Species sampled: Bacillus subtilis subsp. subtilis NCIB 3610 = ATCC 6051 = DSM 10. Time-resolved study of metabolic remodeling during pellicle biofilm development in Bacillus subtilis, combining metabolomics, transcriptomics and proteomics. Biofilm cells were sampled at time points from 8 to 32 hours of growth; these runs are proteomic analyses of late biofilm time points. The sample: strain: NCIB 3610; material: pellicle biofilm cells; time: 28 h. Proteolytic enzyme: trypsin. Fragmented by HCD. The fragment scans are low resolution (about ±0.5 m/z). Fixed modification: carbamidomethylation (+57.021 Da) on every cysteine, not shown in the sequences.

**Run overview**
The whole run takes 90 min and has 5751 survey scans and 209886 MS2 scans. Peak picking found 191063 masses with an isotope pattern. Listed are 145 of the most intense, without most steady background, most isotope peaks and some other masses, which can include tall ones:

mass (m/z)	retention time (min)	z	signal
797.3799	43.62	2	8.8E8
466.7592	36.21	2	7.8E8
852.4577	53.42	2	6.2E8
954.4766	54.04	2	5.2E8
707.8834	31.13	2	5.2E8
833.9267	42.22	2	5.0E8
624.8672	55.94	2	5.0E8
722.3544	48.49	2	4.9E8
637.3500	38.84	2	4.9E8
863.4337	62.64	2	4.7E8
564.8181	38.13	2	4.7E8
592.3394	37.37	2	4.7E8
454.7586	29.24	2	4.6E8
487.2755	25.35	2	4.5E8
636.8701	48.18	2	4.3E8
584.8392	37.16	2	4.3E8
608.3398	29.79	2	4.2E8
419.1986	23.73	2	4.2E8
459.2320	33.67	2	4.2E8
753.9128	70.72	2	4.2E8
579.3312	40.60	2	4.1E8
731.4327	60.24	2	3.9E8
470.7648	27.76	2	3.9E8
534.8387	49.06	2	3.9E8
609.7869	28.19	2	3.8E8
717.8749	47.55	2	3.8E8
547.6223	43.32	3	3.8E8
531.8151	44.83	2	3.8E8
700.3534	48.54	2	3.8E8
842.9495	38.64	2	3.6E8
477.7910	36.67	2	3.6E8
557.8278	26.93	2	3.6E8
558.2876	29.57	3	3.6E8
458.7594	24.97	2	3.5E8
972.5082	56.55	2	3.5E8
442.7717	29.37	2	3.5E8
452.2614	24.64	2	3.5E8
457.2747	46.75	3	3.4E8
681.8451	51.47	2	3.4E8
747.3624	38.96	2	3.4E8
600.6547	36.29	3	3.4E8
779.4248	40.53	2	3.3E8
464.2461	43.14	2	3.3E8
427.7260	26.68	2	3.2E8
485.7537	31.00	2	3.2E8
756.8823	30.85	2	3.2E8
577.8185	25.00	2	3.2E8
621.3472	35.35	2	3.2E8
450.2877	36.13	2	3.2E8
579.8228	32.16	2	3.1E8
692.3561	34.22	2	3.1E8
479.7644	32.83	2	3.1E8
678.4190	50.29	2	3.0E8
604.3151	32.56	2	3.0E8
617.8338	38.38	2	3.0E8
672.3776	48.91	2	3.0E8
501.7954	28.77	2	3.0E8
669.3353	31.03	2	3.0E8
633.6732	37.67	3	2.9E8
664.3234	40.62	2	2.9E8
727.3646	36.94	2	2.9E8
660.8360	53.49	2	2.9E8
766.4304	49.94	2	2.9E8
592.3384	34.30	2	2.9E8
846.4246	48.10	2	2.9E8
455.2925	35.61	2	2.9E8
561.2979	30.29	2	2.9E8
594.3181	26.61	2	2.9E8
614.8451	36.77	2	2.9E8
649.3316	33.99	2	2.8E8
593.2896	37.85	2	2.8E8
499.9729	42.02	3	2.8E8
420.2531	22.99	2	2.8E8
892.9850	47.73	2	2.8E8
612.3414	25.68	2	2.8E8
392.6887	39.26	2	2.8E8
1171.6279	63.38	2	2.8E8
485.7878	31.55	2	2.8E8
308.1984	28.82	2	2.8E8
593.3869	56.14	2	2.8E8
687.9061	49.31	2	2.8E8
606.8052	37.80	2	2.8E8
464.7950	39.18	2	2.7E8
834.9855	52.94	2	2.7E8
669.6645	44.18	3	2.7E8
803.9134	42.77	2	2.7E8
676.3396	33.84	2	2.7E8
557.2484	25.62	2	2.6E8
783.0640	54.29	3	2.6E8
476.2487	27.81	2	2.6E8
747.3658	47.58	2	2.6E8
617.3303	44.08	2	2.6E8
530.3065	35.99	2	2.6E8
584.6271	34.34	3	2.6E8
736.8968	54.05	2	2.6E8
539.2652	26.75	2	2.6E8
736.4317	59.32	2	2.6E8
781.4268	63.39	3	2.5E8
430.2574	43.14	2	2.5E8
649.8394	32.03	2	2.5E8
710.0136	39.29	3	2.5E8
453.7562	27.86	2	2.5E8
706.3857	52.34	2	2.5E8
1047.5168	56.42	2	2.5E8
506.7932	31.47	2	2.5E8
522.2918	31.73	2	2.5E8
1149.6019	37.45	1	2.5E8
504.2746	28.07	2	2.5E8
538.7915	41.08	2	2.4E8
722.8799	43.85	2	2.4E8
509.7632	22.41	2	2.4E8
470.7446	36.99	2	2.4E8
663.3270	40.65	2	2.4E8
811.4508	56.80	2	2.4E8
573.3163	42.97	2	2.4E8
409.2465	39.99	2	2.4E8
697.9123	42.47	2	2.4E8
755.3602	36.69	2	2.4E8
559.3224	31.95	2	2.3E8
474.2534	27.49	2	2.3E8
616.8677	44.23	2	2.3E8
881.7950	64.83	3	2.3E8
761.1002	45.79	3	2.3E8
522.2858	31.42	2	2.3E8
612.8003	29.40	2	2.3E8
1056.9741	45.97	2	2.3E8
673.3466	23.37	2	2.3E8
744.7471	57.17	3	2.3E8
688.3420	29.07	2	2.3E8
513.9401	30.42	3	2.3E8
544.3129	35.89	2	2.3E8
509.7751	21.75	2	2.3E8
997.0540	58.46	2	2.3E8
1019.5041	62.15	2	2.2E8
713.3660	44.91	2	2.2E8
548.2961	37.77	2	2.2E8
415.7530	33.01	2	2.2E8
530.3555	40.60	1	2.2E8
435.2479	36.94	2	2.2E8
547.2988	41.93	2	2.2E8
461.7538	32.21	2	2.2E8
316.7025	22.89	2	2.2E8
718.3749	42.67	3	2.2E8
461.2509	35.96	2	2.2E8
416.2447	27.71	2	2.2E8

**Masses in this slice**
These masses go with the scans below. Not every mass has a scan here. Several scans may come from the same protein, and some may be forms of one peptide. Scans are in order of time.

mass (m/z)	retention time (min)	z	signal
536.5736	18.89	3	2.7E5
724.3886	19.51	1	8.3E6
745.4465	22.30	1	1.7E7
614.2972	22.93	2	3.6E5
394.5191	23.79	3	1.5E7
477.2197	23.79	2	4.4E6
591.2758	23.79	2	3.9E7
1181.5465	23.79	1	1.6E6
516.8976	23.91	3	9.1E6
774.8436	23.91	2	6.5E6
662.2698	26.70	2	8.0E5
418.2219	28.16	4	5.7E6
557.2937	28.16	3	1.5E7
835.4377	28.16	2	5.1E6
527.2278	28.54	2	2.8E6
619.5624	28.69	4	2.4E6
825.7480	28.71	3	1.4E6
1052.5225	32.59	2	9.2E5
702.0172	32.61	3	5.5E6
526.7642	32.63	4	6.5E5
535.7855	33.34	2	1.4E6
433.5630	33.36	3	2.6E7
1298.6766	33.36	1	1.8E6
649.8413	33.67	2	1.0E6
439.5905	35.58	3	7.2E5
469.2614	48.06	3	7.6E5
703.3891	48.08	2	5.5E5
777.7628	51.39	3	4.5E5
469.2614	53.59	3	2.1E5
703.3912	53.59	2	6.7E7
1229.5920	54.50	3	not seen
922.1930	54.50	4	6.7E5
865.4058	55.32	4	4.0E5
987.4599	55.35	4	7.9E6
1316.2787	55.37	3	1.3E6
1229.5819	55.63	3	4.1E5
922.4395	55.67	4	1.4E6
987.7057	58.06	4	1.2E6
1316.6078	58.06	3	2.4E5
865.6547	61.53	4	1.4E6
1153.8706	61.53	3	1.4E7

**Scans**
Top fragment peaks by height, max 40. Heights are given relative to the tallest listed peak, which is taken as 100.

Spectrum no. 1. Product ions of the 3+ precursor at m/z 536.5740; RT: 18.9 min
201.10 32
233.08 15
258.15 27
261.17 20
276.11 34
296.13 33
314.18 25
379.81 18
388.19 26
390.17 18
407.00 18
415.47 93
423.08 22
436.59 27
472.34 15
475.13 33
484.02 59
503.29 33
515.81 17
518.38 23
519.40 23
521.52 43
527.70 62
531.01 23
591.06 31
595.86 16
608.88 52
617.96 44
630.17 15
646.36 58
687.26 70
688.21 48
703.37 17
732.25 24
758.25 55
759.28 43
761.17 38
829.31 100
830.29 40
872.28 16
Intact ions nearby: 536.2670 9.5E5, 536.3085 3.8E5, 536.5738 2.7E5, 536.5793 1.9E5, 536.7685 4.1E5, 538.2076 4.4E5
Peptide call: no confident match

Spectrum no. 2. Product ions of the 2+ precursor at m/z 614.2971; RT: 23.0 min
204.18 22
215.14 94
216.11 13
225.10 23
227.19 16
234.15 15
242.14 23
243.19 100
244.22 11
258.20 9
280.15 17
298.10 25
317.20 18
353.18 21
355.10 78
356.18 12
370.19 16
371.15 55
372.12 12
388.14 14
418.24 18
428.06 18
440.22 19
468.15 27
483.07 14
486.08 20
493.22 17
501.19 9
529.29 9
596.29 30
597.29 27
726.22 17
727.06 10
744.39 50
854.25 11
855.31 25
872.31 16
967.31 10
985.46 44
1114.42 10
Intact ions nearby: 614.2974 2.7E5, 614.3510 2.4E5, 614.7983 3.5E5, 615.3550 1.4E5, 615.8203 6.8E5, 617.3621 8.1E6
Peptide call: [Gln->pyro-Glu]-QEDQQDQLLK
P(correct): 0.90
Protein: Uncharacterized protein YtxE (ytxE, P39064)
Assignments: 242.14 y2-H2O, 243.19 y2-NH3, 355.10 y3-H2O, 501.19 y4, 744.39 y6, 855.31 b7, 872.31 y7

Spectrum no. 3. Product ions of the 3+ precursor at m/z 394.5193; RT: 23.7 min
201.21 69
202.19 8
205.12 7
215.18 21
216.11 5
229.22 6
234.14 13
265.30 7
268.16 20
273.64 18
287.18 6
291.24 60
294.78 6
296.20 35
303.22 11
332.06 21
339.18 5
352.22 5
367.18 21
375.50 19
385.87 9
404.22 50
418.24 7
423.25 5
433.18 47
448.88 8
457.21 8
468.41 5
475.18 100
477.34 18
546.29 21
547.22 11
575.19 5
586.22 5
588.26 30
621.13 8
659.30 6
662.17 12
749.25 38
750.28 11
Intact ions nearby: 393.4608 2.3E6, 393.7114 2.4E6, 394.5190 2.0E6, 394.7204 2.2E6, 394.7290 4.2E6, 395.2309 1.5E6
Peptide call: DLGFSDEDRK
P(correct): 0.99
Protein: Probable adenylyl-sulfate kinase (cysC, O34577)
Assignments: 201.21 a2, 268.16 b3-H2O, 303.22 y2, 332.06 y5 2+, 375.50 y6 2+, 418.24 y3, 433.18 b4, 448.88 y7 2+, 477.34 y8 2+, 547.22 y4, 662.17 y5, 749.25 y6, 750.28 y6 13C

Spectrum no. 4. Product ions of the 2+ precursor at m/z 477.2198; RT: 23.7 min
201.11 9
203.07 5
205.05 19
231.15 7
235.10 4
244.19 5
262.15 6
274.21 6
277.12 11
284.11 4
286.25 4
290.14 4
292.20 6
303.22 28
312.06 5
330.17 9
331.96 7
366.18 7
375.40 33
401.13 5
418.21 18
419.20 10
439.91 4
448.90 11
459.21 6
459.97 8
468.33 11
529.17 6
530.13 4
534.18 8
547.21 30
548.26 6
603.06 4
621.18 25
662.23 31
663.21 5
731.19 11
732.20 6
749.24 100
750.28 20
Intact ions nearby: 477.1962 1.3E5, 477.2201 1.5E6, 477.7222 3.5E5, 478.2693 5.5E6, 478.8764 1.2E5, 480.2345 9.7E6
Compared with scan 3, the neutral mass is about 228.11 Da lighter. The two peak together, so the shorter may have broken off the longer in the ion source. Shared peaks include that scan's y2, y3, y4, y5, y6, y6 2+ and y7 2+. Moved by the same mass: scan 3's b4 to 205.05 (b2 here).
Peptide call: GFSDEDRK
P(correct): 0.99
Protein: Probable adenylyl-sulfate kinase (cysC, O34577)
Assignments: 205.05 b2, 292.20 b3, 303.22 y2, 375.40 y6 2+, 401.13 y3-NH3, 418.21 y3, 448.90 y7 2+, 468.33 precursor-H2O 2+, 529.17 y4-H2O, 547.21 y4, 548.26 y4 13C, 662.23 y5, 663.21 y5 13C, 731.19 y6-H2O, 749.24 y6, 750.28 y6 13C

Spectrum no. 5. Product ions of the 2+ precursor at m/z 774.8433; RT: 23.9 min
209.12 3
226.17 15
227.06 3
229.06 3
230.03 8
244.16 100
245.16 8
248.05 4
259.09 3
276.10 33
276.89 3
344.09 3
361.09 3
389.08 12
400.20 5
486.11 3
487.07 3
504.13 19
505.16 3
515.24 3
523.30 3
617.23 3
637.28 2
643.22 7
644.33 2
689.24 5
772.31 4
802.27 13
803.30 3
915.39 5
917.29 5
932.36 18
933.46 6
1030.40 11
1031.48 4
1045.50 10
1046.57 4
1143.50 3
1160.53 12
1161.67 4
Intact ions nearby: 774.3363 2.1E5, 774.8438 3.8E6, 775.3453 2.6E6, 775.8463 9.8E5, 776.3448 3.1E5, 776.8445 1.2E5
Peptide call: CDLDICEQRDPK
P(correct): 0.99
Protein: Probable adenylyl-sulfate kinase (cysC, O34577)
Assignments: 226.17 y2-H2O, 244.16 y2, 248.05 a2, 276.10 b2, 361.09 a3, 389.08 b3, 486.11 b4-H2O, 504.13 b4, 505.16 b4 13C, 515.24 y4, 523.30 y8 2+, 617.23 b5, 637.28 y10 2+, 643.22 y5, 644.33 y5 13C, 772.31 y6, 915.39 y7-NH3, 932.36 y7, 933.46 y7 13C, 1045.50 y8, 1046.57 y8 13C, 1143.50 y9-NH3, 1160.53 y9, 1161.67 y9 13C

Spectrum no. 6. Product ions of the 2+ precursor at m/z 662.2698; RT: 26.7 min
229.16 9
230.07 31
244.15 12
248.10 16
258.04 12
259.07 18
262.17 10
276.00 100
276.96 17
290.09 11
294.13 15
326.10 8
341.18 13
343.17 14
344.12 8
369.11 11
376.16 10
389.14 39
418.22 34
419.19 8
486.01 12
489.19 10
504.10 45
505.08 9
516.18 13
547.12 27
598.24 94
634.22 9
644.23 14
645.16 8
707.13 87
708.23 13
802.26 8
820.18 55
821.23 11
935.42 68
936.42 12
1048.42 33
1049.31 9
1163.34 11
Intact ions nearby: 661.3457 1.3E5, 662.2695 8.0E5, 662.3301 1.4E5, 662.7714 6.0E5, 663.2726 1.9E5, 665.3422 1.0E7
Compared with scan 5, this peptide measures about 225.15 Da lighter. Recurring here: that scan's b2, b3 and b4. Moved by the same mass: scan 5's y4 to 290.09 (y2 here), y5 to 418.22 (y3 here), y6 to 547.12 (y4 here), y7 to 707.13 (y5 here), y8 to 820.18 (y6 here).
Peptide call: CDLDICEQRD
P(correct): 0.99
Protein: Probable adenylyl-sulfate kinase (cysC, O34577)
Assignments: 248.10 a2, 258.04 b2-H2O, 276.00 b2, 290.09 y2, 389.14 b3, 418.22 y3, 419.19 y3 13C, 486.01 b4-H2O, 504.10 b4, 505.08 b4 13C, 547.12 y4, 707.13 y5, 708.23 y5 13C, 802.26 y6-H2O, 820.18 y6, 821.23 y6 13C, 935.42 y7, 936.42 y7 13C, 1048.42 y8, 1049.31 y8 13C, 1163.34 y9

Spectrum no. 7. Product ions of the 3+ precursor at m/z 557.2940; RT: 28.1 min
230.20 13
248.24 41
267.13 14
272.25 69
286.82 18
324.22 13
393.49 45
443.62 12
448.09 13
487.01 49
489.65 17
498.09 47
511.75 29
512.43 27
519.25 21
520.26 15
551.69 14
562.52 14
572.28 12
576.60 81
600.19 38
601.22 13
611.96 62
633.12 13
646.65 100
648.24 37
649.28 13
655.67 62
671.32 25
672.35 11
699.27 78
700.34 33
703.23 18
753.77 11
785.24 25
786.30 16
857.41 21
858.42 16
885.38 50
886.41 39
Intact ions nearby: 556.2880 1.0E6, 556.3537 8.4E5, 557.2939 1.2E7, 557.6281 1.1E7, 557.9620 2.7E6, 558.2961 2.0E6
Peptide call: TNRDIVWHEASITK
P(correct): 0.99
Protein: Probable adenylyl-sulfate kinase (cysC, O34577)
Assignments: 248.24 y2, 393.49 y7 2+, 443.62 b7 2+, 448.09 y4, 487.01 b4, 511.75 b8 2+, 519.25 y5, 576.60 b9 2+, 600.19 b5, 601.22 b5 13C, 611.96 b10 2+, 648.24 y6, 649.28 y6 13C, 655.67 b11 2+, 671.32 a6, 699.27 b6, 700.34 b6 13C, 703.23 b12-NH3 2+ or b12-H2O 2+, 753.77 b13-NH3 2+ or b13-H2O 2+, 785.24 y7 or y13 2+, 885.38 b7

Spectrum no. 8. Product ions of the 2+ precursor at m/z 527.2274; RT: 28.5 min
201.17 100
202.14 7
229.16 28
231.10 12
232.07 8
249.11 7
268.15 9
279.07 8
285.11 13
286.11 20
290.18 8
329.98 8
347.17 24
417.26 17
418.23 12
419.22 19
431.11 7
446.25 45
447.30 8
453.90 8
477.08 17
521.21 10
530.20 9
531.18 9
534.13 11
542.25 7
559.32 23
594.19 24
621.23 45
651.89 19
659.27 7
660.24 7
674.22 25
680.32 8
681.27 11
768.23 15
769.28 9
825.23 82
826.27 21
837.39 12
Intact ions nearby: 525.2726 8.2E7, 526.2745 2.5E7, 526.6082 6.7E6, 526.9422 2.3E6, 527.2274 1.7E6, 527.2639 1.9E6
Against scan 3, the neutral mass is about 128.10 Da lighter. Moved by the same mass: that scan's y3 to 290.18 (y2 here), y4 to 419.22 (y3 here), y5 to 534.13 (y4 here), y6 to 621.23 (y5 here).
Peptide call: DLGFSDEDR
P(correct): 0.99
Protein: Probable adenylyl-sulfate kinase (cysC, O34577)
Assignments: 201.17 a2, 229.16 b2, 268.15 b3-H2O, 286.11 b3, 290.18 y2, 419.22 y3, 534.13 y4, 621.23 y5, 768.23 y6, 769.28 y6 13C, 825.23 y7, 826.27 y7 13C

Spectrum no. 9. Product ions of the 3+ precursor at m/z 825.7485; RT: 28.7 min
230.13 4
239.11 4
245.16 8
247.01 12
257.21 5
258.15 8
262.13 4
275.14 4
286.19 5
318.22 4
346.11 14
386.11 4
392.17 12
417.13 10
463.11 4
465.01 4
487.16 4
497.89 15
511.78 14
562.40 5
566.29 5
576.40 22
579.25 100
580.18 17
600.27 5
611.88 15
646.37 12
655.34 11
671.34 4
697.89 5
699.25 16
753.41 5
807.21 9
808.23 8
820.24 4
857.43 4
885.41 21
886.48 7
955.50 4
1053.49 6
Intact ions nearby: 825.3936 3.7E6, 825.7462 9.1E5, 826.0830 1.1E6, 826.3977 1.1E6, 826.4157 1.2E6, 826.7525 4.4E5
Against scan 7, this peptide measures about 805.36 Da heavier. Recurring here: scan 7's b4, b5, b6, b7, b8 2+, b9 2+, b10 2+ and b11 2+. Shifted by that mass: that scan's y2 to 1053.49 (y8 here).
Peptide call: TNRDIVWHEASITKEEYQQK
P(correct): 0.99
Protein: Probable adenylyl-sulfate kinase (cysC, O34577)
Assignments: 257.21 y2-H2O, 258.15 y2-NH3, 275.14 y2, 386.11 y3-NH3, 487.16 b4, 511.78 b8 2+, 566.29 y4, 576.40 b9 2+, 600.27 b5, 611.88 b10 2+, 646.37 b11-H2O 2+, 655.34 b11 2+, 671.34 a6, 699.25 b6, 753.41 b13-H2O 2+, 807.21 y6-NH3, 857.43 a7, 885.41 b7, 886.48 b7 13C, 955.50 b16 2+, 1053.49 y8

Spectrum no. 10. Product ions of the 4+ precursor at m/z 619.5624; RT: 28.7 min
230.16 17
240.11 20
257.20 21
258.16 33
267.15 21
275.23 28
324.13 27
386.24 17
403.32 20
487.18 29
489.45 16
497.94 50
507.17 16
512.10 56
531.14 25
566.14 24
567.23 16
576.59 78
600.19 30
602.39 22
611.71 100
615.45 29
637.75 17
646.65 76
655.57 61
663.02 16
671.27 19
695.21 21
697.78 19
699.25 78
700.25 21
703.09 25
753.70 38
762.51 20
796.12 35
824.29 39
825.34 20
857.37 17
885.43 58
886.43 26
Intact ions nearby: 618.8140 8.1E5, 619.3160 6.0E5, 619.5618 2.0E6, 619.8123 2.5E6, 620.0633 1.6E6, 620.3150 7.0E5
Same neutral mass as scan 9, in a different charge state and at about the same time. Shared peaks include scan 9's b4, b5, b6, b7, b10 2+, b11 2+, y2 and y4.
Peptide call: TNRDIVWHEASITKEEYQQK
P(correct): 0.99
Protein: Probable adenylyl-sulfate kinase (cysC, O34577)
Assignments: 275.23 y2, 487.18 b4, 531.14 y13 3+, 566.14 y4, 600.19 b5, 611.71 b10 2+, 655.57 b11 2+, 663.02 y11 2+, 671.27 a6, 695.21 y5, 699.25 b6, 700.25 b6 13C, 762.51 b13 2+, 796.12 y13 2+, 824.29 y6, 825.34 y6 13C, 857.37 a7, 885.43 b7, 886.43 b7 13C

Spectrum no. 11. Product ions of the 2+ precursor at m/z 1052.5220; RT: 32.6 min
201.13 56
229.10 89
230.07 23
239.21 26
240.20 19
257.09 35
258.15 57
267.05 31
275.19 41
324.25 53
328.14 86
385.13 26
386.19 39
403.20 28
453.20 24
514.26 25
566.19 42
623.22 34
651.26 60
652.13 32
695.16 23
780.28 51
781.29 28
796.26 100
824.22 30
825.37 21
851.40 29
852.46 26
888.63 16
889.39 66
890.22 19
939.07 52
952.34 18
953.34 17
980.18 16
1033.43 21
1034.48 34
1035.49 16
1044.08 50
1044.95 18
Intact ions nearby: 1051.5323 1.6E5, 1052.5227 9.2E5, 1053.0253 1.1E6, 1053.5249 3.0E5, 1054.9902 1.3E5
Relative to scan 10, the neutral mass is about 371.19 Da lighter. The peaks in common include scan 10's y2, y4, y5 and y6. Shifted by that mass: that scan's b5 to 229.10 (b2 here), b6 to 328.14 (b3 here), b7 to 514.26 (b4 here).
Peptide call: DIVWHEASITKEEYQQK
P(correct): 0.99
Protein: Probable adenylyl-sulfate kinase (cysC, O34577)
Assignments: 201.13 a2, 229.10 b2, 257.09 y2-H2O, 258.15 y2-NH3, 275.19 y2, 328.14 b3, 385.13 y3-H2O, 386.19 y3-NH3, 403.20 y3, 514.26 b4, 566.19 y4, 651.26 b5, 652.13 b5 13C, 695.16 y5, 780.28 b6, 781.29 b6 13C, 824.22 y6, 851.40 b7, 889.39 y14 2+, 952.34 y7, 1033.43 b9-H2O

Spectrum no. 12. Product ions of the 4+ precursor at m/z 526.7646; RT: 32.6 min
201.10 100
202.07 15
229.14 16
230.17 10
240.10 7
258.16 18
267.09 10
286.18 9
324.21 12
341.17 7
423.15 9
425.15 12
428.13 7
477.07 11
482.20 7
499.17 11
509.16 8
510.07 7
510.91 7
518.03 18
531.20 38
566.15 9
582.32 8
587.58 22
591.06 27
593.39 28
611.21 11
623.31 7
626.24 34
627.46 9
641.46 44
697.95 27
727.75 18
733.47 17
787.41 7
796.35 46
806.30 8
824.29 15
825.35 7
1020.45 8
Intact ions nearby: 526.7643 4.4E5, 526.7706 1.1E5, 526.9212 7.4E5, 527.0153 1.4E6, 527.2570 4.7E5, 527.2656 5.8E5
The same neutral mass as scan 11, in a different charge state and at about the same time. Recurring here: that scan's b2, y4 and y6.
Peptide call: DIVWHEASITKEEYQQK
P(correct): 0.99
Protein: Probable adenylyl-sulfate kinase (cysC, O34577)
Assignments: 201.10 a2, 229.14 b2, 531.20 y13 3+, 566.15 y4, 623.31 a5, 626.24 y15 3+, 727.75 y12 2+, 796.35 y13 2+, 806.30 y6-H2O, 824.29 y6, 825.35 y6 13C

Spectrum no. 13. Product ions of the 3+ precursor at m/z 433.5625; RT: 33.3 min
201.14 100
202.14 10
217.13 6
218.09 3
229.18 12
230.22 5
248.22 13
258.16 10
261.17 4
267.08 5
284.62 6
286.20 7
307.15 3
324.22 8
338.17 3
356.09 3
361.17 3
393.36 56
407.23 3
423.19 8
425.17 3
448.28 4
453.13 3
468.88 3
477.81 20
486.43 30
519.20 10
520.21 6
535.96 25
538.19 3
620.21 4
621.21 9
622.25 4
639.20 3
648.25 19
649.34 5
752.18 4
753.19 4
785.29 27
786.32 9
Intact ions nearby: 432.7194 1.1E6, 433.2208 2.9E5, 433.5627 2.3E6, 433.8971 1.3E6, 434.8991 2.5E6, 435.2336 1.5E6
Compared with scan 7, the neutral mass is about 371.19 Da lighter. Shared peaks include scan 7's y2, y4, y5, y6 and y7 2+.
Peptide call: DIVWHEASITK
P(correct): 0.99
Protein: Probable adenylyl-sulfate kinase (cysC, O34577)
Assignments: 201.14 a2, 248.22 y2, 361.17 y3, 393.36 y7 2+, 448.28 y4, 486.43 y8 2+, 519.20 y5, 535.96 y9 2+, 648.25 y6, 649.34 y6 13C, 785.29 y7, 786.32 y7 13C

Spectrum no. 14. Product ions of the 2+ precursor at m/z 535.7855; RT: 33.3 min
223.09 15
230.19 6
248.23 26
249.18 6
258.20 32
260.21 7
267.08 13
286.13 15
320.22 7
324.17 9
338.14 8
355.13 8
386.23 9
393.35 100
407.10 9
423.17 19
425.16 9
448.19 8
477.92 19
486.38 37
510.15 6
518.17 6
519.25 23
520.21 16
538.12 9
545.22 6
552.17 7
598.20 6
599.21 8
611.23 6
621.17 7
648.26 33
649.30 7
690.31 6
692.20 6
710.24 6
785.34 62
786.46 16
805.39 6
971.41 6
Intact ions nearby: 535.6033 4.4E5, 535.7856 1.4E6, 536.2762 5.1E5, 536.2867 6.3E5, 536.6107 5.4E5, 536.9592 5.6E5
Relative to scan 13, this peptide measures about 228.11 Da lighter. Recurring here: scan 13's y2, y4, y5, y6, y7, y7 2+ and y8 2+.
Peptide call: VWHEASITK
P(correct): 0.99
Protein: Probable adenylyl-sulfate kinase (cysC, O34577)
Assignments: 230.19 y2-H2O, 248.23 y2, 258.20 a2, 260.21 y5 2+, 286.13 b2, 393.35 y7 2+, 423.17 b3, 448.19 y4, 486.38 y8 2+, 519.25 y5, 552.17 b4, 648.26 y6, 649.30 y6 13C, 692.20 b6-H2O, 710.24 b6, 785.34 y7, 786.46 y7 13C, 805.39 b7-H2O, 971.41 y8

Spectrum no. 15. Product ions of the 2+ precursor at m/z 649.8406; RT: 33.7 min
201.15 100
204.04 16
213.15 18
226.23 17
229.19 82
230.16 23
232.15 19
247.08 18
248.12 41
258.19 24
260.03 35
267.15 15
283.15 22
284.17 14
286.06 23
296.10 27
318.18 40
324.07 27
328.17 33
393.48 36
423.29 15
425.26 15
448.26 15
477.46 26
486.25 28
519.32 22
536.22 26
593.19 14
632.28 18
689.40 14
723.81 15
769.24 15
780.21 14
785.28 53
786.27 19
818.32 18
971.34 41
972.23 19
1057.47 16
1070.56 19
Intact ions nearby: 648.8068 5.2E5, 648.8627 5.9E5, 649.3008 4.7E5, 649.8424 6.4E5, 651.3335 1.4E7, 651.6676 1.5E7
Same neutral mass as scan 13, at another charge and at about the same time. Shared peaks include scan 13's y2, y4, y5, y7 and y7 2+.
Peptide call: DIVWHEASITK
P(correct): 0.99
Protein: Probable adenylyl-sulfate kinase (cysC, O34577)
Assignments: 201.15 a2, 229.19 b2, 248.12 y2, 260.03 y5 2+, 328.17 b3, 393.48 y7 2+, 448.26 y4, 486.25 a4 or y8 2+, 519.32 y5, 780.21 b6, 785.28 y7, 786.27 y7 13C, 971.34 y8, 972.23 y8 13C, 1070.56 y9

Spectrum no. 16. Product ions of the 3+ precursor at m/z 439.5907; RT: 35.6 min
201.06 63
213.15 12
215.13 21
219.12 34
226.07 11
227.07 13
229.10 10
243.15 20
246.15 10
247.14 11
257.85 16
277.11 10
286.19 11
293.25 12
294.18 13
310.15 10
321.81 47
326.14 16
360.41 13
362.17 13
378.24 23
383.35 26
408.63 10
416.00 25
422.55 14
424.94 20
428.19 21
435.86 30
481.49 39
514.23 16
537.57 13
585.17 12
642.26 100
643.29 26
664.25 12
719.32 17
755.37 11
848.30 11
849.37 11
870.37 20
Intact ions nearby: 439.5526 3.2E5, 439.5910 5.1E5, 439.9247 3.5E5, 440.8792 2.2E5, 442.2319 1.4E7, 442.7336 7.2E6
Peptide call: no reliable match

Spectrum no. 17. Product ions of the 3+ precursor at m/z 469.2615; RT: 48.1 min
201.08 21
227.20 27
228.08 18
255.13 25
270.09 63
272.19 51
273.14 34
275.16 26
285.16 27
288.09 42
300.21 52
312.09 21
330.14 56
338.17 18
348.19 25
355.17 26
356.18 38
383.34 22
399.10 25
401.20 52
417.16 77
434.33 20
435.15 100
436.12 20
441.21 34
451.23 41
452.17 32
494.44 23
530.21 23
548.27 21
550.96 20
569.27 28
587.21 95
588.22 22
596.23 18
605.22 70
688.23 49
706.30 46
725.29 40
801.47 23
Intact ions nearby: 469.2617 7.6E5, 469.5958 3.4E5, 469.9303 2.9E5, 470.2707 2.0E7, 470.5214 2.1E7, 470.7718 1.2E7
Peptide call: SSILWLTGLSGSGK
P(correct): 0.99
Protein: Probable adenylyl-sulfate kinase (cysC, O34577)
Assignments: 201.08 b4 2+, 270.09 b3-H2O, 288.09 b3, 348.19 y4, 401.20 b4 or b7 2+, 435.15 y5, 436.12 y5 13C, 494.44 y10-H2O 2+, 530.21 y6-H2O or b10 2+, 548.27 y6, 550.96 y11-H2O 2+, 569.27 b5-H2O, 587.21 b5, 588.22 b5 13C, 605.22 y7, 706.30 y8, 801.47 b7

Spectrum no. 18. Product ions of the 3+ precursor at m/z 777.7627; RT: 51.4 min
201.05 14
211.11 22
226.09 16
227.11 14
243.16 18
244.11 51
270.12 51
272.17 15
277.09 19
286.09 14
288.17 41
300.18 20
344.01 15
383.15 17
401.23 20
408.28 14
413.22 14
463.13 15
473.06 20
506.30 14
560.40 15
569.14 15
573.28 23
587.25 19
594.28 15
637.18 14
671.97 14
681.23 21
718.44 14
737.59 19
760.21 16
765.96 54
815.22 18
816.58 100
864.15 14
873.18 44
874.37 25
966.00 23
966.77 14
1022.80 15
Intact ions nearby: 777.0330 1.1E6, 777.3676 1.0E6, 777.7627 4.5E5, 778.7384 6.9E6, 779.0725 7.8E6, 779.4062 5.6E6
Peptide call: not identified

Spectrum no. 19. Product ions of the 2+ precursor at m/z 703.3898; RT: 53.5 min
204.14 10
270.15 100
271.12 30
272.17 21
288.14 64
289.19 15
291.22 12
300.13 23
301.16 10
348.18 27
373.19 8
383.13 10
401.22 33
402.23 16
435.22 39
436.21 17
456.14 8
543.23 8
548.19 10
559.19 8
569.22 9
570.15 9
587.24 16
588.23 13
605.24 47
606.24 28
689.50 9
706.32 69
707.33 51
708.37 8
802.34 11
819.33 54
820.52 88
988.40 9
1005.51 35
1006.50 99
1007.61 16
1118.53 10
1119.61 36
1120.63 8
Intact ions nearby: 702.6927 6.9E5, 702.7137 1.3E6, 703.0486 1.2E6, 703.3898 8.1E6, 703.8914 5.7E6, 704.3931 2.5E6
The same neutral mass as scan 17, at another charge, but 5 min later. The peaks in common include scan 17's b3, b5, y4, y5, y6, y7 and y8.
Peptide call: SSILWLTGLSGSGK
P(correct): 0.99
Protein: Probable adenylyl-sulfate kinase (cysC, O34577)
Assignments: 204.14 y2, 270.15 b3-H2O, 288.14 b3, 291.22 y3, 348.18 y4, 373.19 a4, 383.13 b4-H2O, 401.22 b4, 435.22 y5, 548.19 y6, 569.22 b5-H2O, 587.24 b5, 605.24 y7, 706.32 y8, 802.34 y9-NH3, 819.33 y9, 988.40 y10-NH3, 1005.51 y10, 1118.53 y11

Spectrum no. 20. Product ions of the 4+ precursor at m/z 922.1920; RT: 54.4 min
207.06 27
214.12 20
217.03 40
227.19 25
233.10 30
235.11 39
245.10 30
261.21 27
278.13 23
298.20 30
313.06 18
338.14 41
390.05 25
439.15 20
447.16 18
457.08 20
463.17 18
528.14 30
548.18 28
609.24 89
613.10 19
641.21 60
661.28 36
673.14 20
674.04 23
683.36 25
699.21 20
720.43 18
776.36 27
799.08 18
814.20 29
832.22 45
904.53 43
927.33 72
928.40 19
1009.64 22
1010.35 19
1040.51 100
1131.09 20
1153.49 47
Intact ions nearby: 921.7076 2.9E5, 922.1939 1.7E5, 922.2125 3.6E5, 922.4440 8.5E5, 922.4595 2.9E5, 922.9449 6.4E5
Peptide call: ARNGEIPFFTGIDSPYEEPEAPELVLDSGQHDR
P(correct): 0.90
Protein: Probable adenylyl-sulfate kinase (cysC, O34577)
Assignments: 214.12 y3 2+, 278.13 y4 2+, 528.14 b5, 641.21 b6, 683.36 y12 2+, 699.21 y6, 720.43 b7-H2O, 814.20 y7, 927.33 y8, 928.40 y8 13C, 1153.49 y31 3+

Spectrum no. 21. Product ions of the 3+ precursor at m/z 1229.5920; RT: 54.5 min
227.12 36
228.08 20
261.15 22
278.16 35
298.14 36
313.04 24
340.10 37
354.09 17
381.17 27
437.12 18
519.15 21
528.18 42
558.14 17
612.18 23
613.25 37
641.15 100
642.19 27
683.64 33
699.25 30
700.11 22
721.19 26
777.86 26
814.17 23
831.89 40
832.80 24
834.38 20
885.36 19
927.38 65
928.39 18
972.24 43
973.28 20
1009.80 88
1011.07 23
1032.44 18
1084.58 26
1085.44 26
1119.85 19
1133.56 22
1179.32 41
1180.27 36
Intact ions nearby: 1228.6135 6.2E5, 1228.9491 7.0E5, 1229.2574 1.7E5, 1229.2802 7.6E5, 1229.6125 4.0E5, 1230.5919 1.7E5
Peptide call: ARNGEIPFFTGIDSPYEEPEAPELVLDSGQHDR selected as M+1
P(correct): 0.90
Protein: Probable adenylyl-sulfate kinase (cysC, O34577)
Assignments: 278.16 y4 2+, 381.17 b4-H2O, 528.18 b5, 612.18 y5, 613.25 a6, 641.15 y17 3+ or b6, 699.25 y6, 814.17 y7, 831.89 y15 2+, 885.36 b8, 927.38 y8, 928.39 y8 13C, 1032.44 b9, 1133.56 b10

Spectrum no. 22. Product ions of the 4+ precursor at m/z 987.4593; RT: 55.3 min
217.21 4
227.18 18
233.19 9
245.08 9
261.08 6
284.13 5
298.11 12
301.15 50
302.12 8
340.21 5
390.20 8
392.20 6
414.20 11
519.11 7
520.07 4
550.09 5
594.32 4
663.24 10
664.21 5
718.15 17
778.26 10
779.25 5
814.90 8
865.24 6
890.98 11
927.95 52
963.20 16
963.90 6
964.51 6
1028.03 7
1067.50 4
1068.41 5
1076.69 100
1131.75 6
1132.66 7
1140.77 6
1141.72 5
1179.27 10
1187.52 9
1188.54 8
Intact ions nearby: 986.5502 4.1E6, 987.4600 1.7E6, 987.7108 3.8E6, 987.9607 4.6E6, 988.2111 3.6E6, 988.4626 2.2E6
Peptide call: NGEIPFFTGIDSPYEEPEAPELVLDSGQHDREACK
P(correct): 0.90
Protein: Probable adenylyl-sulfate kinase (cysC, O34577)
Assignments: 284.13 b3-NH3, 301.15 b3, 414.20 b4, 594.32 y10 2+, 663.24 y5, 664.21 y5 13C, 718.15 y19 3+, 778.26 y6, 779.25 y6 13C, 963.20 y17 2+, 1131.75 y20-H2O 2+, 1140.77 y20 2+, 1187.52 y10, 1188.54 y10 13C

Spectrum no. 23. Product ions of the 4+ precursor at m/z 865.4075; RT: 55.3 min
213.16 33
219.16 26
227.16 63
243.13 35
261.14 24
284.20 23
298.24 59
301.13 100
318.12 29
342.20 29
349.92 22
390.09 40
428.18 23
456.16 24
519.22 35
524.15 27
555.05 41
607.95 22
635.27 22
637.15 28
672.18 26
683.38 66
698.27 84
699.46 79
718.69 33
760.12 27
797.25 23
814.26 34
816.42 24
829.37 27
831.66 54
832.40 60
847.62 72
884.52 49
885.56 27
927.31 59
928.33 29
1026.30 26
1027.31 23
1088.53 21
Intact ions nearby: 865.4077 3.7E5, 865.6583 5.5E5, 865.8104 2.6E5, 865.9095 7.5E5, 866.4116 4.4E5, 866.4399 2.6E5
Relative to scan 20, the neutral mass is about 227.14 Da lighter. Shared peaks include that scan's y7, y8 and y12 2+. Shifted by that mass: scan 20's b5 to 301.13 (b3 here).
Peptide call: NGEIPFFTGIDSPYEEPEAPELVLDSGQHDR
P(correct): 0.90
Protein: Probable adenylyl-sulfate kinase (cysC, O34577)
Assignments: 301.13 b3, 555.05 y4, 683.38 y12 2+, 718.69 y13 2+, 797.25 y7-NH3, 814.26 y7, 832.40 y15 2+, 927.31 y8, 928.33 y8 13C, 1026.30 y9

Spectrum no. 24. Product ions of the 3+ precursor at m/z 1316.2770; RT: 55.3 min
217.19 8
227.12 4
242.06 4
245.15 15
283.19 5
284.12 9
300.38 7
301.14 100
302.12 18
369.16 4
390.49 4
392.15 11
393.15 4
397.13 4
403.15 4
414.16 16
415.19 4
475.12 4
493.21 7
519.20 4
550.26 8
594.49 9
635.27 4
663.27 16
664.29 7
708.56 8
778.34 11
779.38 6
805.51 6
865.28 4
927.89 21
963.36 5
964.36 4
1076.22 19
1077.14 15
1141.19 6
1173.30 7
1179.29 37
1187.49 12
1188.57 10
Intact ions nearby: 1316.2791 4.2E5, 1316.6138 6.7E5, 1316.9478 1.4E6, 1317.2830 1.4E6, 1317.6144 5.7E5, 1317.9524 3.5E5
The same neutral mass as scan 22, at another charge and at about the same time. The peaks in common include scan 22's b3, b4, y5, y6, y10 and y10 2+.
Peptide call: NGEIPFFTGIDSPYEEPEAPELVLDSGQHDREACK
P(correct): 0.90
Protein: Probable adenylyl-sulfate kinase (cysC, O34577)
Assignments: 284.12 b3-NH3, 301.14 b3, 397.13 b4-NH3, 403.15 b7 2+, 414.16 b4, 415.19 b4 13C, 493.21 b5-H2O, 594.49 y10 2+, 663.27 y5, 664.29 y5 13C, 708.56 y12 2+, 778.34 y6, 779.38 y6 13C, 805.51 b7, 927.89 y16 2+, 963.36 b9, 1076.22 y19 2+, 1187.49 y10, 1188.57 y10 13C

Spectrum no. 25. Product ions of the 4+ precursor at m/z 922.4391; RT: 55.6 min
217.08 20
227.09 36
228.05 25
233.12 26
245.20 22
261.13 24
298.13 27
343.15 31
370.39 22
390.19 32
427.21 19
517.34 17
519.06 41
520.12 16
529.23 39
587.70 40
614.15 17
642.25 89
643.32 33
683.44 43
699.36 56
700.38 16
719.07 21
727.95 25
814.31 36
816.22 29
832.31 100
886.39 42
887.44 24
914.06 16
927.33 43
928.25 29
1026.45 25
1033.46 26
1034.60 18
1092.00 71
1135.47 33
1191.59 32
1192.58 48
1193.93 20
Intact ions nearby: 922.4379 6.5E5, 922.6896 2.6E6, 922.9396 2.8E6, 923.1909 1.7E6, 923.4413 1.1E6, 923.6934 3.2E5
Against scan 20, this peptide measures about 0.99 Da heavier. Shared peaks include that scan's y6, y7, y8 and y12 2+.
Peptide call: ARN[Deamidated]GEIPFFTGIDSPYEEPEAPELVLDSGQHDR
P(correct): 0.95
Protein: Probable adenylyl-sulfate kinase (cysC, O34577)
Assignments: 343.15 b3, 370.39 b7 2+, 427.21 y3, 517.34 b9 2+, 529.23 b5, 642.25 b6, 643.32 b6 13C, 683.44 y12 2+, 699.36 y6, 700.38 y6 13C, 719.07 y13 2+, 727.95 y19 3+, 814.31 y7, 886.39 b8, 887.44 b8 13C, 927.33 y8, 928.25 y8 13C, 1026.45 y9, 1033.46 b9, 1034.60 b9 13C, 1191.59 b11

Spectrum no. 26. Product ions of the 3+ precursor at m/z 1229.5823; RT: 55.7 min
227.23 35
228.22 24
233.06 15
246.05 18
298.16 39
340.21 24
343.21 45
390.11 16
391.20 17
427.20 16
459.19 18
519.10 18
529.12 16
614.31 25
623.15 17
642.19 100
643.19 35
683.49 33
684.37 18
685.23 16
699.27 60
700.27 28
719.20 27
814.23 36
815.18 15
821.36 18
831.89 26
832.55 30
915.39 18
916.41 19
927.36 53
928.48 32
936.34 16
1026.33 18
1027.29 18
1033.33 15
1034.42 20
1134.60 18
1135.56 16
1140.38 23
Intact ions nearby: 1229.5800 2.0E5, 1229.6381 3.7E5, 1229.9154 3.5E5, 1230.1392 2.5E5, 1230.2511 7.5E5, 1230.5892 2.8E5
Same neutral mass as scan 25, in a different charge state and at about the same time. Recurring here: that scan's b6, b9, y3, y6, y7, y8, y9 and y12 2+.
Peptide call: ARN[Deamidated]GEIPFFTGIDSPYEEPEAPELVLDSGQHDR
P(correct): 0.85
Protein: Probable adenylyl-sulfate kinase (cysC, O34577)
Assignments: 343.21 b3, 427.20 y3, 529.12 b5, 614.31 a6, 642.19 b6, 643.19 b6 13C, 683.49 y12 2+, 699.27 y6, 700.27 y6 13C, 814.23 y7, 815.18 y7 13C, 831.89 y15 2+, 927.36 y8, 928.48 y8 13C, 1026.33 y9, 1033.33 b9, 1134.60 b10 or y20 2+

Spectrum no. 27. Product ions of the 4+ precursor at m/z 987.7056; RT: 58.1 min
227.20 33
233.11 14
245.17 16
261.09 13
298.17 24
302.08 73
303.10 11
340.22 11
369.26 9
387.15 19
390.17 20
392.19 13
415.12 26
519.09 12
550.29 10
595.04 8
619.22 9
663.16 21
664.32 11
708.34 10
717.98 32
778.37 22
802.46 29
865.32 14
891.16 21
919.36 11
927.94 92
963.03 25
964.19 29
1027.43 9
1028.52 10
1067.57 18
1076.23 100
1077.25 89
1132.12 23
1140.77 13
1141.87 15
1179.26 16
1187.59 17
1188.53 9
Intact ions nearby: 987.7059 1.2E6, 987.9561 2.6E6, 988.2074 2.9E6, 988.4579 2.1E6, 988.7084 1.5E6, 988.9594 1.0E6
Against scan 24, this peptide measures about 0.98 Da heavier. Shared peaks include that scan's y5, y6, y10, y12 2+, y16 2+ and y19 2+.
Peptide call: N[Deamidated]GEIPFFTGIDSPYEEPEAPELVLDSGQHDREACK
P(correct): 0.85
Protein: Probable adenylyl-sulfate kinase (cysC, O34577)
Assignments: 302.08 b3, 387.15 a4, 415.12 b4, 663.16 y5, 664.32 y5 13C, 708.34 y12 2+, 717.98 y19 3+, 778.37 y6, 927.94 y16 2+, 963.03 y17 2+, 964.19 b9, 1027.43 y18 2+, 1076.23 y19 2+, 1140.77 y20 2+, 1187.59 y10, 1188.53 y10 13C

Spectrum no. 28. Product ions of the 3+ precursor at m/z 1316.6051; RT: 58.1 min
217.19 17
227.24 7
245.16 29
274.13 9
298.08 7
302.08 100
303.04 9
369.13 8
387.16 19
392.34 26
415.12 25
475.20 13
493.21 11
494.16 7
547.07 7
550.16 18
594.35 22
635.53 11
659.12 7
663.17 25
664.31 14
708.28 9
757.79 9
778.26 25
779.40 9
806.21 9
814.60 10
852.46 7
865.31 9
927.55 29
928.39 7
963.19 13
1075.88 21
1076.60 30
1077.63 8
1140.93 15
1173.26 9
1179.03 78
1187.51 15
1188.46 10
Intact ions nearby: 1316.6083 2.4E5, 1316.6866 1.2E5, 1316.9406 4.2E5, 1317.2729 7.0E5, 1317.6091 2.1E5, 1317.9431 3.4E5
Same neutral mass as scan 27, at another charge and at about the same time. Shared peaks include that scan's b4, y5, y6, y10, y12 2+, y16 2+, y17 2+ and y19 2+.
Peptide call: N[Deamidated]GEIPFFTGIDSPYEEPEAPELVLDSGQHDREACK
P(correct): 0.90
Protein: Probable adenylyl-sulfate kinase (cysC, O34577)
Assignments: 274.13 a3, 302.08 b3, 387.16 a4, 415.12 b4, 594.35 y10 2+, 659.12 b6, 663.17 y5, 708.28 y12 2+, 757.79 y13 2+, 778.26 y6, 779.40 y6 13C, 806.21 b7, 814.60 y14 2+, 927.55 y16 2+, 963.19 y17 2+, 1075.88 y19 2+, 1179.03 y31 3+, 1187.51 y10, 1188.46 y10 13C

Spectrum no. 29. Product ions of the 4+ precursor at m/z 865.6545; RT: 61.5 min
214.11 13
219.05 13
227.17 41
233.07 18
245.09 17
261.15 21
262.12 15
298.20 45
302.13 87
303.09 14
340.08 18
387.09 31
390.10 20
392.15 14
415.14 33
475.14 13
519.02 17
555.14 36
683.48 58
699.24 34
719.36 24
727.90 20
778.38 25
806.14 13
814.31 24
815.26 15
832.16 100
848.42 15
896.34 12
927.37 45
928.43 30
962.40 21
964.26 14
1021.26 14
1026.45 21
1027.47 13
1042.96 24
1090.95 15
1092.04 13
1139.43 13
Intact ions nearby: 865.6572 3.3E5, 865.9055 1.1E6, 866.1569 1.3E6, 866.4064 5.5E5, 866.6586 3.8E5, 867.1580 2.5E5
Relative to scan 23, this peptide measures about 0.99 Da heavier. Shared peaks include scan 23's y4, y7, y8, y9, y12 2+ and y15 2+.
Peptide call: N[Deamidated]GEIPFFTGIDSPYEEPEAPELVLDSGQHDR
P(correct): 0.95
Protein: Probable adenylyl-sulfate kinase (cysC, O34577)
Assignments: 214.11 y3 2+, 302.13 b3, 415.14 b4, 555.14 y4, 683.48 y12 2+, 699.24 y6, 727.90 y19 3+, 778.38 a7, 814.31 y7, 815.26 y7 13C, 832.16 y15 2+, 896.34 y16 2+, 927.37 y8, 928.43 y8 13C, 964.26 b9, 1026.45 y9, 1027.47 y9 13C, 1042.96 y18 2+, 1090.95 y19 2+, 1139.43 y10

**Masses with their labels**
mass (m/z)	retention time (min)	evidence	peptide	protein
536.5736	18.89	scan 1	unlabelled	-
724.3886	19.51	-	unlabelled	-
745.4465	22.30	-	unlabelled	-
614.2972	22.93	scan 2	[Gln->pyro-Glu]-QEDQQDQLLK	ytxE
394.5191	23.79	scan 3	DLGFSDEDRK	cysC
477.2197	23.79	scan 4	GFSDEDRK	cysC
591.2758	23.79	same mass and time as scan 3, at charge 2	DLGFSDEDRK	cysC
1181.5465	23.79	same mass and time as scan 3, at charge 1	DLGFSDEDRK	cysC
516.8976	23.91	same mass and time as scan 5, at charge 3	CDLDICEQRDPK	cysC
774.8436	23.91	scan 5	CDLDICEQRDPK	cysC
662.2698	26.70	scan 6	CDLDICEQRD	cysC
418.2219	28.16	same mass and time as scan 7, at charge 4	TNRDIVWHEASITK	cysC
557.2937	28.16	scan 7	TNRDIVWHEASITK	cysC
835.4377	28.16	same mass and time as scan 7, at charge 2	TNRDIVWHEASITK	cysC
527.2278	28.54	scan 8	DLGFSDEDR	cysC
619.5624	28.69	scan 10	TNRDIVWHEASITKEEYQQK	cysC
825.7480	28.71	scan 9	TNRDIVWHEASITKEEYQQK	cysC
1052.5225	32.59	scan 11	DIVWHEASITKEEYQQK	cysC
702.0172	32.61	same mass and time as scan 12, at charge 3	DIVWHEASITKEEYQQK	cysC
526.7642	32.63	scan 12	DIVWHEASITKEEYQQK	cysC
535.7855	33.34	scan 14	VWHEASITK	cysC
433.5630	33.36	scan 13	DIVWHEASITK	cysC
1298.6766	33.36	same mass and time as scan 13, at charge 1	DIVWHEASITK	cysC
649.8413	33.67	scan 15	DIVWHEASITK	cysC
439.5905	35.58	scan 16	unlabelled	-
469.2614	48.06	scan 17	SSILWLTGLSGSGK	cysC
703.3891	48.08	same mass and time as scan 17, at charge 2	SSILWLTGLSGSGK	cysC
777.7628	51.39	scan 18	unlabelled	-
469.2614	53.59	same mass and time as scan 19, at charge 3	SSILWLTGLSGSGK	cysC
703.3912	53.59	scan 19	SSILWLTGLSGSGK	cysC
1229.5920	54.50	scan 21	ARNGEIPFFTGIDSPYEEPEAPELVLDSGQHDR selected as M+1	cysC
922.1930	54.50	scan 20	ARNGEIPFFTGIDSPYEEPEAPELVLDSGQHDR	cysC
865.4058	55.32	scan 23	NGEIPFFTGIDSPYEEPEAPELVLDSGQHDR	cysC
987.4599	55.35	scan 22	NGEIPFFTGIDSPYEEPEAPELVLDSGQHDREACK	cysC
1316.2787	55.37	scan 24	NGEIPFFTGIDSPYEEPEAPELVLDSGQHDREACK	cysC
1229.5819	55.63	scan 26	ARN[Deamidated]GEIPFFTGIDSPYEEPEAPELVLDSGQHDR	cysC
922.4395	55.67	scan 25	ARN[Deamidated]GEIPFFTGIDSPYEEPEAPELVLDSGQHDR	cysC
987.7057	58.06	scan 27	N[Deamidated]GEIPFFTGIDSPYEEPEAPELVLDSGQHDREACK	cysC
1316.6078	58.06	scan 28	N[Deamidated]GEIPFFTGIDSPYEEPEAPELVLDSGQHDREACK	cysC
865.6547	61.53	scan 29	N[Deamidated]GEIPFFTGIDSPYEEPEAPELVLDSGQHDR	cysC
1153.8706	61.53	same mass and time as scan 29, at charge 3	N[Deamidated]GEIPFFTGIDSPYEEPEAPELVLDSGQHDR	cysC

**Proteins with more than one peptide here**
- Scans 3, 4, 5, 6, 7, 8, 9, 10, 11, 12, 13, 14, 15, 17, 19, 20, 21, 22, 23, 24, 25, 26, 27, 28 and 29: 14 peptides of Probable adenylyl-sulfate kinase (cysC, O34577). These scans cover residues 2-21, 26-39, 72-81, 132-143 and 149-185 of its 197 residues.